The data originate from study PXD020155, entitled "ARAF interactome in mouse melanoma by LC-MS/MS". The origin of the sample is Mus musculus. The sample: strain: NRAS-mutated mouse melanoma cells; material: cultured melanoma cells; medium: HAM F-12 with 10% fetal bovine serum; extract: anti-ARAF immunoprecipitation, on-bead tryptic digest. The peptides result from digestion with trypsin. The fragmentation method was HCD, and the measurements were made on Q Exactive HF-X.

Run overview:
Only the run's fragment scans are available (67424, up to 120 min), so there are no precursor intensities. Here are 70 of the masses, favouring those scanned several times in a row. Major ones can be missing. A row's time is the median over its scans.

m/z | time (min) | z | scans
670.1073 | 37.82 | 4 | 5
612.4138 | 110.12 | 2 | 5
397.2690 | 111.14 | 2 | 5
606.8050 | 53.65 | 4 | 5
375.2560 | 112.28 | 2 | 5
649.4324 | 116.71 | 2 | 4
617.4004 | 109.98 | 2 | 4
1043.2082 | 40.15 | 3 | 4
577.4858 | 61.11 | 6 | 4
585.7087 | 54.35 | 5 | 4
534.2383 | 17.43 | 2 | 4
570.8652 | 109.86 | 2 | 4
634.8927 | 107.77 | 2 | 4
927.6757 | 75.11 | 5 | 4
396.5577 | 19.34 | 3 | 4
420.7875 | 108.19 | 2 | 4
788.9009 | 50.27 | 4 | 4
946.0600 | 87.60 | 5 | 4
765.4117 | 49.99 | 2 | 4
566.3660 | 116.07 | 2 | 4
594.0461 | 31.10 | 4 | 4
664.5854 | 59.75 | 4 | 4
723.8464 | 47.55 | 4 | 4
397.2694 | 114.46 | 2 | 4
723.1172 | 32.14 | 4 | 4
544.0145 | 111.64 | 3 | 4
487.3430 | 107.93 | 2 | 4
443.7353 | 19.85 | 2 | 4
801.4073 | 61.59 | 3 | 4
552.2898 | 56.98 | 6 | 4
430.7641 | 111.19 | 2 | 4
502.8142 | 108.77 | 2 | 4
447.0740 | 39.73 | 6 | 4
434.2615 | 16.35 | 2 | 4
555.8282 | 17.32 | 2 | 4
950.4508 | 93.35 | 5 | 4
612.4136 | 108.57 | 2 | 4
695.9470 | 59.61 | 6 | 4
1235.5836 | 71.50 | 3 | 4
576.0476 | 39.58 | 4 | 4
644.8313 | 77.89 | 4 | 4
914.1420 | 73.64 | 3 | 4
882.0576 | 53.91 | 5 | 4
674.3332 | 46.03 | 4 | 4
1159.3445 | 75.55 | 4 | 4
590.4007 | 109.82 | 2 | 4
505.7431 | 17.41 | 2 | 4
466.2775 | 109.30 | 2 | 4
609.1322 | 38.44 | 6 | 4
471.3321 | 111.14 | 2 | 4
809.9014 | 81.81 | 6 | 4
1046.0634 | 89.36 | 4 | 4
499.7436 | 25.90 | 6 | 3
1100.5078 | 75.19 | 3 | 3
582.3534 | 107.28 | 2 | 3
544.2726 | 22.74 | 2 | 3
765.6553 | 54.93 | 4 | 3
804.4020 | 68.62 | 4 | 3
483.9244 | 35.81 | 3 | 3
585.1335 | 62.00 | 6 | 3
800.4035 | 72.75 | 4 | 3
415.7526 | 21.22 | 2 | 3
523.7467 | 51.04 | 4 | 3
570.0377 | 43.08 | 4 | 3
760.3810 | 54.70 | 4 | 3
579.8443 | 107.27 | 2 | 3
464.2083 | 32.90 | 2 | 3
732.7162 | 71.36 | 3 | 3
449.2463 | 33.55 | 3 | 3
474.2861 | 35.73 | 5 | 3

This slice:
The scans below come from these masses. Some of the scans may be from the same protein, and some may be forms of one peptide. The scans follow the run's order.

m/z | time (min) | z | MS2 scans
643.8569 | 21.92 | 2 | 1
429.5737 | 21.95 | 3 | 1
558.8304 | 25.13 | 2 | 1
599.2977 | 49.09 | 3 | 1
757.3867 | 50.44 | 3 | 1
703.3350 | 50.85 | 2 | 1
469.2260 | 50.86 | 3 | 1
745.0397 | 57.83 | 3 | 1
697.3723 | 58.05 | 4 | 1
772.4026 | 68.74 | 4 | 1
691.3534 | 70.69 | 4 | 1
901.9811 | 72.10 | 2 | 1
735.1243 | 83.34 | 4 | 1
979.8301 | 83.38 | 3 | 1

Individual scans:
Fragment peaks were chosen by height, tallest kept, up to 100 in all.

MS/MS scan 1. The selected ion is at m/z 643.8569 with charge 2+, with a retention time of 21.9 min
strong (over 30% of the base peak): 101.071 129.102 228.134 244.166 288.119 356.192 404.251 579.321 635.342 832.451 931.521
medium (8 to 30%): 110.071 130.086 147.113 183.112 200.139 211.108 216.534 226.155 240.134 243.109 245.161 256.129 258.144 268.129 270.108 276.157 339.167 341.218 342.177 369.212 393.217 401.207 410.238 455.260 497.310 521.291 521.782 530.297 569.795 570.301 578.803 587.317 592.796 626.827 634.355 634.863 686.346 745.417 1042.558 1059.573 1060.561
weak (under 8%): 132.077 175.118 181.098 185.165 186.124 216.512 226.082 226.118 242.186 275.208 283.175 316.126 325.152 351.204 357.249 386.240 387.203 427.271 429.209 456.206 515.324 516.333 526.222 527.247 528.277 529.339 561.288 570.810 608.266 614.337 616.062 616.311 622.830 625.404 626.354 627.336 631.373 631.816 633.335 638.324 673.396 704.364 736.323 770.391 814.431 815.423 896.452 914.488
Annotation: 832.451 y7; 356.192 b3; 129.102 y1-H2O; 931.521 y8; 228.134 b2; 635.342 precursor-NH3²⁺; 404.251 y3; 101.071 imm. Q; 521.782 y9-NH3²⁺; 587.317 y10²⁺; 200.139 a2; 243.109 internal NQ; 147.113 y1; 521.291 y9-H2O²⁺; 1059.573 y9; 634.863 precursor-H2O²⁺; 211.108 b2-NH3; 530.297 y9²⁺; 258.144 y2-H2O; 276.157 y2; 745.417 y6; 1042.558 y9-NH3; 455.260 b4; 339.167 b3-NH3; 130.086 y1-NH3; 342.177 internal NQV; 578.803 y10-NH3²⁺; 316.126 internal SNN; 429.209 internal NQVS; 631.373 y5; 815.423 y7-NH3; 386.240 y3-H2O; 770.391 b7; 570.810 b10²⁺; 242.186 internal IK; 814.431 y7-H2O; 638.324 b6-H2O; 914.488 y8-NH3
Plausible peptides: {"LNQVSNNIKEK": "99%"}

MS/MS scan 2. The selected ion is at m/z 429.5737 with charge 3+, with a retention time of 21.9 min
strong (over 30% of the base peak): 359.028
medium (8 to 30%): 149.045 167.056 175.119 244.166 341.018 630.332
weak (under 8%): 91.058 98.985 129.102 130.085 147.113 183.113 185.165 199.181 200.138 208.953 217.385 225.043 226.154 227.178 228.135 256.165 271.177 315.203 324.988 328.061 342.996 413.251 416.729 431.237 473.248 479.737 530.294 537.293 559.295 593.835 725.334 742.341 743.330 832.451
The same neutral mass as scan 1, in a different charge state and at about the same time. Shared peaks include scan 1's b2, y1, y7 and y9²⁺.
Annotation: 129.102 y1-H2O; 147.113 y1; 832.451 y7; 228.135 b2; 416.729 y7²⁺; 530.294 y9²⁺; 130.085 y1-NH3; 200.138 a2
Plausible peptides: {"LNQVSNNIKEK": "90%"}

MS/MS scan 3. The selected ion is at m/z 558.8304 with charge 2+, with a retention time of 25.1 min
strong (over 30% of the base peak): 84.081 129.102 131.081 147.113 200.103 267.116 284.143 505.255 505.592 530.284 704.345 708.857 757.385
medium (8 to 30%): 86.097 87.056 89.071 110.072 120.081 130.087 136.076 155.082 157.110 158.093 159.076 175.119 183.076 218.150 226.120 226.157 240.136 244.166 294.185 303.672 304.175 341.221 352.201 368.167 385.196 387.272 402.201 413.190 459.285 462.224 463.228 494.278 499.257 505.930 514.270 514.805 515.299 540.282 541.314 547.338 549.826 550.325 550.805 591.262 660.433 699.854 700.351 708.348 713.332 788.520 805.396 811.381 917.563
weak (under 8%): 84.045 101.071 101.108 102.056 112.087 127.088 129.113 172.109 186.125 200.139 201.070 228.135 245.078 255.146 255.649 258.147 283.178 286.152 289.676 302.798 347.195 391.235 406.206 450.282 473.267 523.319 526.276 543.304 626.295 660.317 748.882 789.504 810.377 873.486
Annotation: 129.102 y1-H2O; 84.081 imm. K-NH3; 200.103 b2; 147.113 y1; 244.166 y2; 183.076 b2-NH3; 917.563 y7; 86.097 imm. L/I; 514.805 y8-NH3²⁺; 550.325 precursor-NH3²⁺; 459.285 y7²⁺; 130.087 y1-NH3; 547.338 y4; 788.520 y6; 120.081 imm. F; 549.826 precursor-H2O²⁺; 226.157 y2-H2O; 84.045 imm. E-H2O; 101.108 imm. K; 112.087 imm. R-NH3; 102.056 imm. E; 172.109 a2; 450.282 y7-H2O²⁺; 101.071 imm. Q; 523.319 y8²⁺; 129.113 imm. R; 873.486 b7; 391.235 y3
Plausible peptides: {"AQEKLRFPK": "99%"}
Further peaks fit a co-eluting peptide: SAPPTRGPPPSYGGSSR, charge 3, m/z 557.61; its peaks: 159.076 b2; 175.119 y1; 406.206 y4; 463.228 y5; 626.295 y6; 810.377 y8

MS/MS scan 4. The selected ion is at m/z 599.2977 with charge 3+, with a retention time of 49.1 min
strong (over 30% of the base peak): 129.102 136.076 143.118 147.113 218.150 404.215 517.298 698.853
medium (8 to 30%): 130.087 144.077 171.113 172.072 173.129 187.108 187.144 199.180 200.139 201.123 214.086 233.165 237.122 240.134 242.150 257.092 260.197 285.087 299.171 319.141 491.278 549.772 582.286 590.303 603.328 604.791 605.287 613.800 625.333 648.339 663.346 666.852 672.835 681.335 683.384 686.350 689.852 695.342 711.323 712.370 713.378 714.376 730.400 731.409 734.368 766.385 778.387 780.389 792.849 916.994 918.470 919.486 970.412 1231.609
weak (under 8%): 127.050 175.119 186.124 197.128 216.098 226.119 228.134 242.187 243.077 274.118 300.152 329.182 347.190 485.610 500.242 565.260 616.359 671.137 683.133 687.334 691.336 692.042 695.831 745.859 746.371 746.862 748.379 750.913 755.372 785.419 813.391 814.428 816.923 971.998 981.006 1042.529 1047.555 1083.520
Annotation: 698.853 b12²⁺; 143.118 a2; 136.076 imm. Y; 517.298 b5-H2O; 780.389 b13²⁺; 299.171 b3; 171.113 b2; 237.122 y2; 625.333 b11²⁺; 663.346 b6; 778.387 b7; 689.852 b12-H2O²⁺; 813.391 y13²⁺
Plausible peptides: {"AVQVHQDTLRTM[Oxidation]YFA": "99%"}

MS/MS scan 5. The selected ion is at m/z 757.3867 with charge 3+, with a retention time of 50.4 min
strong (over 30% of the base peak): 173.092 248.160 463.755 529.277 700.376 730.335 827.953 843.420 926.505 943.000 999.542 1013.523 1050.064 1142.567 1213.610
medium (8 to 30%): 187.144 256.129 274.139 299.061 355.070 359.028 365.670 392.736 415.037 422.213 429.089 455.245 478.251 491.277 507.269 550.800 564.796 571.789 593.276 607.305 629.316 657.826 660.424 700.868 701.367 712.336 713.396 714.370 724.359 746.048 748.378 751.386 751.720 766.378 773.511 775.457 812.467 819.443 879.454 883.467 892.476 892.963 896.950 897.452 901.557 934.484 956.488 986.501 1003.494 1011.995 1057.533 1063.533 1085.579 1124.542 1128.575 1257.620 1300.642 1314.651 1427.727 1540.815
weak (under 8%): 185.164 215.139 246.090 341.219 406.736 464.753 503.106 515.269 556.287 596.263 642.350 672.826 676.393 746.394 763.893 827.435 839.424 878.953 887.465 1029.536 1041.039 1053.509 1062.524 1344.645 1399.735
Annotation: 1013.523 y9; 730.335 y6; 843.420 y7; 1142.567 y10; 463.755 b8²⁺; 926.505 b8; 248.160 y2; 529.277 b9²⁺; 1213.610 y11; 657.826 b12²⁺; 593.276 y5; 812.467 b7; 1011.995 b18²⁺; 564.796 b10²⁺; 629.316 b11²⁺; 478.251 y4; 751.720 precursor-NH3³⁺; 714.370 b13²⁺; 1128.575 b10; 507.269 y9²⁺; 1314.651 b12; 713.396 b6; 1057.533 b9; 422.213 y7²⁺; 751.386 precursor-H2O³⁺; 1124.542 y10-H2O; 365.670 y6²⁺; 1257.620 b11; 455.245 b8-NH3²⁺; 1427.727 b13; 897.452 b16²⁺+i; 571.789 y10²⁺; 1540.815 b14; 1003.494 b18-NH3²⁺; 607.305 y11²⁺; 896.950 b16²⁺; 712.336 y6-H2O; 642.350 b5; 1344.645 y12; 246.090 internal NM; 406.736 b7²⁺; 1053.509 b19-H2O²⁺; 672.826 y12²⁺; 1062.524 b19²⁺; 1399.735 a13; 556.287 b10-NH3²⁺
Plausible peptides: {"KERVEAVNMAEGIIHDTETK": "99%"}

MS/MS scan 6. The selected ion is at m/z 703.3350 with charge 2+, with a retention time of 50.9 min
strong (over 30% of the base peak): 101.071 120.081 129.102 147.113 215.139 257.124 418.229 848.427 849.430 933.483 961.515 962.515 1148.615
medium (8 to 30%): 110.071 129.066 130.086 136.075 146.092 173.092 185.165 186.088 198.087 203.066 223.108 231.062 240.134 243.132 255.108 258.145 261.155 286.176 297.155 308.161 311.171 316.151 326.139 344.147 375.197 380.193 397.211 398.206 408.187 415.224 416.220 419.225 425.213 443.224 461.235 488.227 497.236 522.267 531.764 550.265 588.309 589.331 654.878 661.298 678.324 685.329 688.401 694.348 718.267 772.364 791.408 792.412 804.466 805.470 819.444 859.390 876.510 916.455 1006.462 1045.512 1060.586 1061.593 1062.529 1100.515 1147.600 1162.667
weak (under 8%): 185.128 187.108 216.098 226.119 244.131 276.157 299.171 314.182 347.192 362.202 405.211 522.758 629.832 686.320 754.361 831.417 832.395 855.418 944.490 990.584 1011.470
Annotation: 129.102 y1-H2O; 147.113 y1; 933.483 y8; 344.147 b3; 326.139 b3-H2O; 1062.529 y9; 589.331 y5; 688.401 y6; 231.062 b2; 461.235 y4; 443.224 y4-H2O; 130.086 y1-NH3; 588.309 y10²⁺; 819.444 y7; 531.764 y9²⁺; 916.455 y8-NH3; 258.145 y2-H2O; 718.267 b6; 203.066 a2; 316.151 a3; 522.758 y9-H2O²⁺; 314.182 internal KNA; 276.157 y2; 347.192 y3
Plausible peptides: {"DDIENMVKNAEK": "99%"}
Further peaks fit a co-eluting peptide: AGQSVIGLQMGTNK, charge 2, m/z 702.37; its peaks: 129.066 b2; 257.124 b3; 261.155 y2; 362.202 y3; 419.225 y4; 550.265 y5; 678.324 y6; 791.408 y7; 848.427 y8; 961.515 y9; 1060.586 y10

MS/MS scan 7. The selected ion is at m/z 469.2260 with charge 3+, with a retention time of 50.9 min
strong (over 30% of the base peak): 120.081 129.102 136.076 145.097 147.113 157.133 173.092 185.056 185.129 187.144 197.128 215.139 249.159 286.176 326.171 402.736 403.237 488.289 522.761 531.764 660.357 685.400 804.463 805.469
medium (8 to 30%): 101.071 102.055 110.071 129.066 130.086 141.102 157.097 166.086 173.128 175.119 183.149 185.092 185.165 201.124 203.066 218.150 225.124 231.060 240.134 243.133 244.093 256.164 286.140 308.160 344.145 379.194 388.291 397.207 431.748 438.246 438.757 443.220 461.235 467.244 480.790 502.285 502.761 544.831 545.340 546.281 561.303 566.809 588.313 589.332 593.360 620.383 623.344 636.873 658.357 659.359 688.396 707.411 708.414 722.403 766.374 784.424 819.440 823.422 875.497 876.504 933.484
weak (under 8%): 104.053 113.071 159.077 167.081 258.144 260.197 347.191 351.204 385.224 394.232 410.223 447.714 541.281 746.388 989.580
Same neutral mass as scan 6, at another charge and at about the same time. Shared peaks include scan 6's y3, y4, y5, y6, y7, y8, y9²⁺ and y10²⁺.
Annotation: 129.102 y1-H2O; 147.113 y1; 531.764 y9²⁺; 522.761 y9-H2O²⁺; 203.066 a2; 102.055 imm. E; 130.086 y1-NH3; 589.332 y5; 588.313 y10²⁺; 231.060 b2; 688.396 y6; 467.244 y8²⁺; 461.235 y4; 344.145 b3; 933.484 y8; 819.440 y7; 443.220 y4-H2O; 410.223 y7²⁺; 347.191 y3; 104.053 imm. M; 258.144 y2-H2O
Plausible peptides: {"DDIENMVKNAEK": "99%"}

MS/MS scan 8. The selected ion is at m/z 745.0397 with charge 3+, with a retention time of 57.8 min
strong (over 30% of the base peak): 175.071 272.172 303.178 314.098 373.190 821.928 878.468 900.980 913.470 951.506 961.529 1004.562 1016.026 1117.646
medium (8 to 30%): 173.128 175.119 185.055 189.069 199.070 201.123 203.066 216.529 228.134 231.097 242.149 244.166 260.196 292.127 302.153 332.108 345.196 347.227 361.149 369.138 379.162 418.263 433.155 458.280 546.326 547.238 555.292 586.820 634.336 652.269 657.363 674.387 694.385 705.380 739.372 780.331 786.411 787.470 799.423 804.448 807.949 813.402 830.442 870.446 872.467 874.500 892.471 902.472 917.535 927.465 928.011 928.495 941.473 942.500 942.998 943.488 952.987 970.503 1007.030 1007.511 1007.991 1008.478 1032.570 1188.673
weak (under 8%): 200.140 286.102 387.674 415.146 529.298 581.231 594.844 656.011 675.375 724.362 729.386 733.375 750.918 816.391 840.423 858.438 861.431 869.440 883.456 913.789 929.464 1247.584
Annotation: 951.506 y18²⁺; 900.980 y17²⁺; 961.529 y9; 314.098 b3-H2O; 1016.026 y19²⁺; 175.071 a2; 674.387 y6; 807.949 y15²⁺; 203.066 b2; 1032.570 y10; 185.055 b2-H2O; 694.385 y13²⁺; 874.500 y8; 872.467 y16²⁺; 942.998 y18-NH3²⁺; 787.470 y7; 347.227 y3; 1007.511 y19-NH3²⁺; 892.471 y17-NH3²⁺; 228.134 internal NI; 242.149 internal LQ; 546.326 y5; 657.363 y6-NH3; 332.108 b3; 418.263 y4; 799.423 y15-NH3²⁺; 942.500 y18-H2O²⁺; 1007.030 y19-H2O²⁺; 739.372 precursor-NH3³⁺; 433.155 b4; 201.123 y4-NH3²⁺; 260.196 y2; 231.097 internal ET; 750.918 y14²⁺; 529.298 y5-NH3; 415.146 b4-H2O; 200.140 internal NI-CO
Plausible peptides: {"DSETGENIRQAASSLQQASLK": "99%"}
Further peaks fit a co-eluting peptide: MGLAISLVATEKEK, charge 2, m/z 745.42; its peaks: 189.069 b2; 302.153 b3; 373.190 b4; 634.336 y5; 705.380 y6; 804.448 y7; 1004.562 y9; 1117.646 y10; 1188.673 y11

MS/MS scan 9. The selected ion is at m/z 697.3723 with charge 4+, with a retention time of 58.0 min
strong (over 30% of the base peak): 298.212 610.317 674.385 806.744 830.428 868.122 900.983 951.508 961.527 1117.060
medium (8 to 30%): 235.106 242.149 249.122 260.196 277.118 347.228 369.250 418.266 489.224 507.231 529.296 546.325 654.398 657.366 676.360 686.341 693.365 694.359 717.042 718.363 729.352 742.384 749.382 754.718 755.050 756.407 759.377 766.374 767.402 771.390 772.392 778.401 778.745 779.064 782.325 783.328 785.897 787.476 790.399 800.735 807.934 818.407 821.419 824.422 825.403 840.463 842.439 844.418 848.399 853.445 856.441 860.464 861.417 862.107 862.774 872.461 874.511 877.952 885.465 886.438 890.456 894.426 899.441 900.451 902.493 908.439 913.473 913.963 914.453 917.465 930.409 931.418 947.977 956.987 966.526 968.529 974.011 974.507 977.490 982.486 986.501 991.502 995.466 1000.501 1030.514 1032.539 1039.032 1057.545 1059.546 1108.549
Compared with scan 8, the neutral mass is about 553.36 Da heavier. Shared peaks include that scan's y6, y7, y8, y9, y15²⁺, y16²⁺, y17²⁺ and y18²⁺. Shifted by that mass: scan 8's b3 to 885.465 (b9 here), b4 to 986.501 (b10 here).
Annotation: 868.122 y25³⁺; 674.385 y6; 830.428 y24³⁺; 900.983 y17²⁺; 961.527 y9; 951.508 y18²⁺; 1117.060 y21²⁺; 806.744 y23³⁺; 298.212 b3; 657.366 y6-NH3; 546.325 y5; 991.502 b20-H2O²⁺; 787.476 y7; 418.266 y4; 1059.546 y20²⁺; 347.228 y3; 842.439 b16²⁺; 1000.501 b20²⁺; 260.196 y2; 877.952 b17²⁺; 874.511 y8; 872.461 y16²⁺; 778.401 b15²⁺; 947.977 b19-H2O²⁺; 885.465 b9; 807.934 y15²⁺; 956.987 b19²⁺; 529.296 y5-NH3; 913.473 b18²⁺; 986.501 b10; 369.250 b4; 1108.549 y21-NH3²⁺; 242.149 internal LQ; 790.399 b23³⁺
Plausible peptides: {"ALLAGKDSETGENIRQAASSLQQASLK": "99%"}

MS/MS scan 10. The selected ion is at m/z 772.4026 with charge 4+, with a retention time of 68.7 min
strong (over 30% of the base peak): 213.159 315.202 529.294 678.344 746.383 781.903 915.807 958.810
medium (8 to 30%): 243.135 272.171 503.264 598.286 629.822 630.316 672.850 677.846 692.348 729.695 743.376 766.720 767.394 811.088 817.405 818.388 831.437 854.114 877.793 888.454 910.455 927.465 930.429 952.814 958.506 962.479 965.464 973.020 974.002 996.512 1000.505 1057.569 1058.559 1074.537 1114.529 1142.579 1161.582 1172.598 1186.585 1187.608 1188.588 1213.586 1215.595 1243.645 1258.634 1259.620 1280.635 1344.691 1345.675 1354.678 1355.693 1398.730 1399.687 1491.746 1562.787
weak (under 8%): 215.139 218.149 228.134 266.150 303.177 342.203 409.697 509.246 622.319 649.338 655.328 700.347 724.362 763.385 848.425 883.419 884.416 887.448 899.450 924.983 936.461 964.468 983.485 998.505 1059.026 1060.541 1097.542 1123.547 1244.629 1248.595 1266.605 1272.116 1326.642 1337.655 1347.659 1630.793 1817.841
Annotation: 958.810 y28³⁺; 315.202 y3; 915.807 y27³⁺; 213.159 b2; 781.903 y15²⁺; 746.383 y14²⁺; 529.294 y10²⁺; 996.512 y29³⁺; 831.437 y16²⁺; 854.114 y25³⁺; 1057.569 y10; 811.088 y24³⁺; 1172.598 y11; 1187.608 y23²⁺; 1243.645 y12; 672.850 y13²⁺; 1344.691 y13; 503.264 y5; 877.793 y26³⁺; 973.020 y19²⁺; 1142.579 b11; 1186.585 b23²⁺; 1491.746 y14; 243.135 internal LE; 1562.787 y15; 215.139 internal LE-CO; 342.203 b3; 622.319 y12²⁺; 655.328 b13-NH3²⁺; 1326.642 b13; 218.149 y2
Plausible peptides: {"VLENAEGARTTPSVVAFTADGERLVGMPAK": "99%"}

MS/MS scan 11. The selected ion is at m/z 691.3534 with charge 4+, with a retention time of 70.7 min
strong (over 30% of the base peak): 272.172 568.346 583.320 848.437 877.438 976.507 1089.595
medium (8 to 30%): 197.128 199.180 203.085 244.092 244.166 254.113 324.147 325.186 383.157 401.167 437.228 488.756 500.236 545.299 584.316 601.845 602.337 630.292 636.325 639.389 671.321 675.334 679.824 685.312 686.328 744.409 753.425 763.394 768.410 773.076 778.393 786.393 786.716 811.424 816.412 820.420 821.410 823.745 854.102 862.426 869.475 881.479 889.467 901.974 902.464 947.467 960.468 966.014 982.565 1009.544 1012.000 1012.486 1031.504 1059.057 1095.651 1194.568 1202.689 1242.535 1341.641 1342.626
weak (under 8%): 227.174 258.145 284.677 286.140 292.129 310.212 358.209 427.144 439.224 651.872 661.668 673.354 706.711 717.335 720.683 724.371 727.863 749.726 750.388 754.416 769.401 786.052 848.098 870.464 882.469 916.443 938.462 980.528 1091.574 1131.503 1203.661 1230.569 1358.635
Annotation: 877.438 y8; 976.507 y9; 1089.595 y10; 244.166 y2; 820.420 y7; 811.424 y23³⁺; 901.974 y17²⁺; 545.299 y10²⁺; 1009.544 y19²⁺; 744.409 y14²⁺; 203.085 b2; 854.102 y24³⁺; 488.756 y9²⁺; 1202.689 y11; 601.845 y11²⁺; 773.076 y22³⁺; 763.394 y6; 966.014 y18²⁺; 286.140 internal DIG; 439.224 y8²⁺; 673.354 y19³⁺
Plausible peptides: {"AMQDAEVSKSDIGEVILVGGMTRMPK": "99%"}
Further peaks fit a co-eluting peptide: IWHHTFYNELRVAPEEHPVLLTEAPLNPK, charge 5, m/z 690.97; its peaks: 358.209 y3; 437.228 b3; 568.346 y5; 675.334 b5; 869.475 y8; 1341.641 b10

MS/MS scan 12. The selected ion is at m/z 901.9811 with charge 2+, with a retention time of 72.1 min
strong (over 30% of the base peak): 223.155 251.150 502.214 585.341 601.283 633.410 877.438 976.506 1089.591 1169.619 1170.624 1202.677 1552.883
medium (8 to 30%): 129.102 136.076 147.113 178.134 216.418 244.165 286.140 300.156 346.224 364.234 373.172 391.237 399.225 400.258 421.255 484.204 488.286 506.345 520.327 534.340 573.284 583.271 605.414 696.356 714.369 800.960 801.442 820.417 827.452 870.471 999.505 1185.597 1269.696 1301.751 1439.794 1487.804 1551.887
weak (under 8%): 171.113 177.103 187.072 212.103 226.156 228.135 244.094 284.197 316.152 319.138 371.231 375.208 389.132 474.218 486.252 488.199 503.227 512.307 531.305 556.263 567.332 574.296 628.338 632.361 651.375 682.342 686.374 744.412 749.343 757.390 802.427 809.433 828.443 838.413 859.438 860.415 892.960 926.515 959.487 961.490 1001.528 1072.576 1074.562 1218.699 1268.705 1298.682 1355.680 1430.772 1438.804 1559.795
Compared with scan 11, this peptide measures about 959.44 Da lighter. Shared peaks include scan 11's y2, y7, y8, y9, y10, y11 and y14²⁺.
Annotation: 877.438 y8; 1089.591 y10; 976.506 y9; 1202.677 y11; 601.283 b6; 502.214 b5; 714.369 b7; 129.102 y1-H2O; 820.417 y7; 583.271 b6-H2O; 244.165 y2; 1301.751 y12; 399.225 internal IGEV; 573.284 a6; 286.140 internal DIG; 696.356 b7-H2O; 300.156 internal IGE; 827.452 b8; 1487.804 y14; 484.204 b5-H2O; 800.960 y15²⁺; 373.172 b4; 147.113 y1; 744.412 y14²⁺; 316.152 b3; 474.218 a5; 686.374 a7; 1559.795 b15; 632.361 y5; 860.415 y8-NH3; 226.156 y2-H2O; 959.487 y9-NH3; 1072.576 y10-NH3; 1430.772 y13; 486.252 internal TRMP; 651.375 y12²⁺; 926.515 b9; 531.305 y4; 809.433 b8-H2O; 859.438 y8-H2O; 375.208 y3
Plausible peptides: {"SDIGEVILVGGMTRMPK": "99%"}

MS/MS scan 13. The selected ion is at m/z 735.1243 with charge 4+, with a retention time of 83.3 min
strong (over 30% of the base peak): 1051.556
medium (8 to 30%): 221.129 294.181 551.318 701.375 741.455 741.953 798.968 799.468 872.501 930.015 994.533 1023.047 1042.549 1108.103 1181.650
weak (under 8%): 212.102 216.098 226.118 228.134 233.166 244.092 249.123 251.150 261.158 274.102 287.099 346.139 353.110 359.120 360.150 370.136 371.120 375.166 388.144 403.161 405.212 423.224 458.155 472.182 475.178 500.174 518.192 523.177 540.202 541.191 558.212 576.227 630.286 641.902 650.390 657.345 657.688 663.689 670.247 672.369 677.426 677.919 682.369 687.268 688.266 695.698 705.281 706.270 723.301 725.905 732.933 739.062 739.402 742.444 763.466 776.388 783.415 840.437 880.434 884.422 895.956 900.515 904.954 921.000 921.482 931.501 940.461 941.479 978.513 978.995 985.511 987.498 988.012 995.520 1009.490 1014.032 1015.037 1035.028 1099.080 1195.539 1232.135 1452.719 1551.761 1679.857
Annotation: 1051.556 y18²⁺; 1108.103 y19²⁺; 930.015 y15²⁺; 1023.047 y17²⁺; 872.501 y14²⁺; 799.468 y13²⁺+i; 741.953 y12²⁺+i; 741.455 y12²⁺; 798.968 y13²⁺; 1042.549 y18-H2O²⁺; 701.375 y18³⁺; 221.129 internal TF-CO; 294.181 y2; 1181.650 y20²⁺; 994.533 y16²⁺; 551.318 y4; 739.402 y19³⁺+i; 233.166 internal FL-CO; 287.099 internal NGD; 650.390 y5; 249.123 internal TF; 423.224 y3; 723.301 b7; 388.144 internal TNGD; 705.281 b7-H2O; 682.369 y17³⁺; 677.426 y11²⁺; 274.102 internal GDT; 244.092 internal DQ; 706.270 b7-NH3; 261.158 internal FL; 405.212 y3-H2O; 576.227 b6; 732.933 y12-NH3²⁺; 739.062 y19³⁺; 475.178 b5; 558.212 b6-H2O; 921.000 y15-H2O²⁺; 359.120 internal GGED; 641.902 y10²⁺; 763.466 y6; 1232.135 y21²⁺; 1099.080 y19-H2O²⁺; 360.150 b4; 251.150 internal HI; 985.511 y16-H2O²⁺; 228.134 internal LGG; 216.098 internal TN; 458.155 b5-NH3; 900.515 y7; 1014.032 y17-H2O²⁺
Plausible peptides: {"STNGDTFLGGEDFDQALLRHIVKEFK": "99%"}

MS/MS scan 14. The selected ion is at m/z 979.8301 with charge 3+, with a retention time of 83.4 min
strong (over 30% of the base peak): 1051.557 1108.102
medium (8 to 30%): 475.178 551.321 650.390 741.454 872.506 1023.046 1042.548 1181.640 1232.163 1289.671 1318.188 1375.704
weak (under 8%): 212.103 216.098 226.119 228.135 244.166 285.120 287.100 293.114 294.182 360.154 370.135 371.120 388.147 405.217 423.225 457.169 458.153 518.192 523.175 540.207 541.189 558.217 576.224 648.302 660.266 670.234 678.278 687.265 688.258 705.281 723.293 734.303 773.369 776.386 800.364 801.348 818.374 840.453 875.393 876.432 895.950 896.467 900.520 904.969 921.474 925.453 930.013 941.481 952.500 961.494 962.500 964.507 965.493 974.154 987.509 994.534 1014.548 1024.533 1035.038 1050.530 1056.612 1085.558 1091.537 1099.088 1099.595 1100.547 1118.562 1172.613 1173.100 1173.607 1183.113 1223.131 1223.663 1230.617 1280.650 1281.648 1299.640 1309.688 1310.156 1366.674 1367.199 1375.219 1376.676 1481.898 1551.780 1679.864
The same neutral mass as scan 13, at another charge and at about the same time. Recurring here: that scan's y12²⁺, y14²⁺, y15²⁺, y16²⁺, y17²⁺, y18²⁺, y19²⁺ and y20²⁺.
Annotation: 1051.557 y18²⁺; 1108.102 y19²⁺; 1181.640 y20²⁺; 1232.163 y21²⁺; 1023.046 y17²⁺; 1318.188 y23²⁺; 551.321 y4; 741.454 y12²⁺; 872.506 y14²⁺; 1289.671 y22²⁺; 1042.548 y18-H2O²⁺; 650.390 y5; 475.178 b5; 1099.595 y19-NH3²⁺; 1375.219 y24²⁺; 1481.898 y12; 423.225 y3; 287.100 internal NGD; 930.013 y15²⁺; 294.182 y2; 388.147 internal TNGD; 994.534 y16²⁺; 705.281 b7-H2O; 576.224 b6; 405.217 y3-H2O; 1309.688 y23-NH3²⁺; 723.293 b7; 1223.663 y21-NH3²⁺; 1172.613 y20-H2O²⁺; 360.154 b4; 1014.548 y17-NH3²⁺; 458.153 b5-NH3; 228.135 internal LGG; 1099.088 y19-H2O²⁺; 1366.674 y24-NH3²⁺; 900.520 y7; 216.098 internal TN; 818.374 b8-H2O; 558.217 b6-H2O; 457.169 b5-H2O; 1280.650 y22-H2O²⁺; 285.120 b3-H2O; 875.393 b9-H2O; 974.154 precursor-NH3³⁺
Plausible peptides: {"STNGDTFLGGEDFDQALLRHIVKEFK": "99%"}

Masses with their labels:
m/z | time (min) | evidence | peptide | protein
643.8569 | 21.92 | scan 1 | LNQVSNNIKEK | Hsd17b12
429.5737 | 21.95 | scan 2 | LNQVSNNIKEK | Hsd17b12
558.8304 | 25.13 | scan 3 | AQEKLRFPK | Cir1
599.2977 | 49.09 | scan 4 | AVQVHQDTLRTM[Oxidation]YFA | Ago2 (or a close relative)
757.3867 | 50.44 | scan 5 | KERVEAVNMAEGIIHDTETK | Hspa9
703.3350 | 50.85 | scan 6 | DDIENMVKNAEK | Hspa9
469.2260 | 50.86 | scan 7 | DDIENMVKNAEK | Hspa9
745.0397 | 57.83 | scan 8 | DSETGENIRQAASSLQQASLK | Hspa9
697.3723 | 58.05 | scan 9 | ALLAGKDSETGENIRQAASSLQQASLK | Hspa9
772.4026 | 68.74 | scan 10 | VLENAEGARTTPSVVAFTADGERLVGMPAK | Hspa9
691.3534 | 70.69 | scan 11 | AMQDAEVSKSDIGEVILVGGMTRMPK | Hspa9
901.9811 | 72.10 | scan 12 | SDIGEVILVGGMTRMPK | Hspa9
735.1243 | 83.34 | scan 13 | STNGDTFLGGEDFDQALLRHIVKEFK | Hspa9
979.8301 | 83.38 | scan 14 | STNGDTFLGGEDFDQALLRHIVKEFK | Hspa9

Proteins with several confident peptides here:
- Scans 5, 6, 7, 8, 9, 10, 11, 12, 13 and 14: 8 peptides of Stress-70 protein, mitochondrial (Hspa9, P38647). These scans cover residues 77-106, 266-291, 369-394, 556-567, 576-595 and 620-646 of its 679 residues.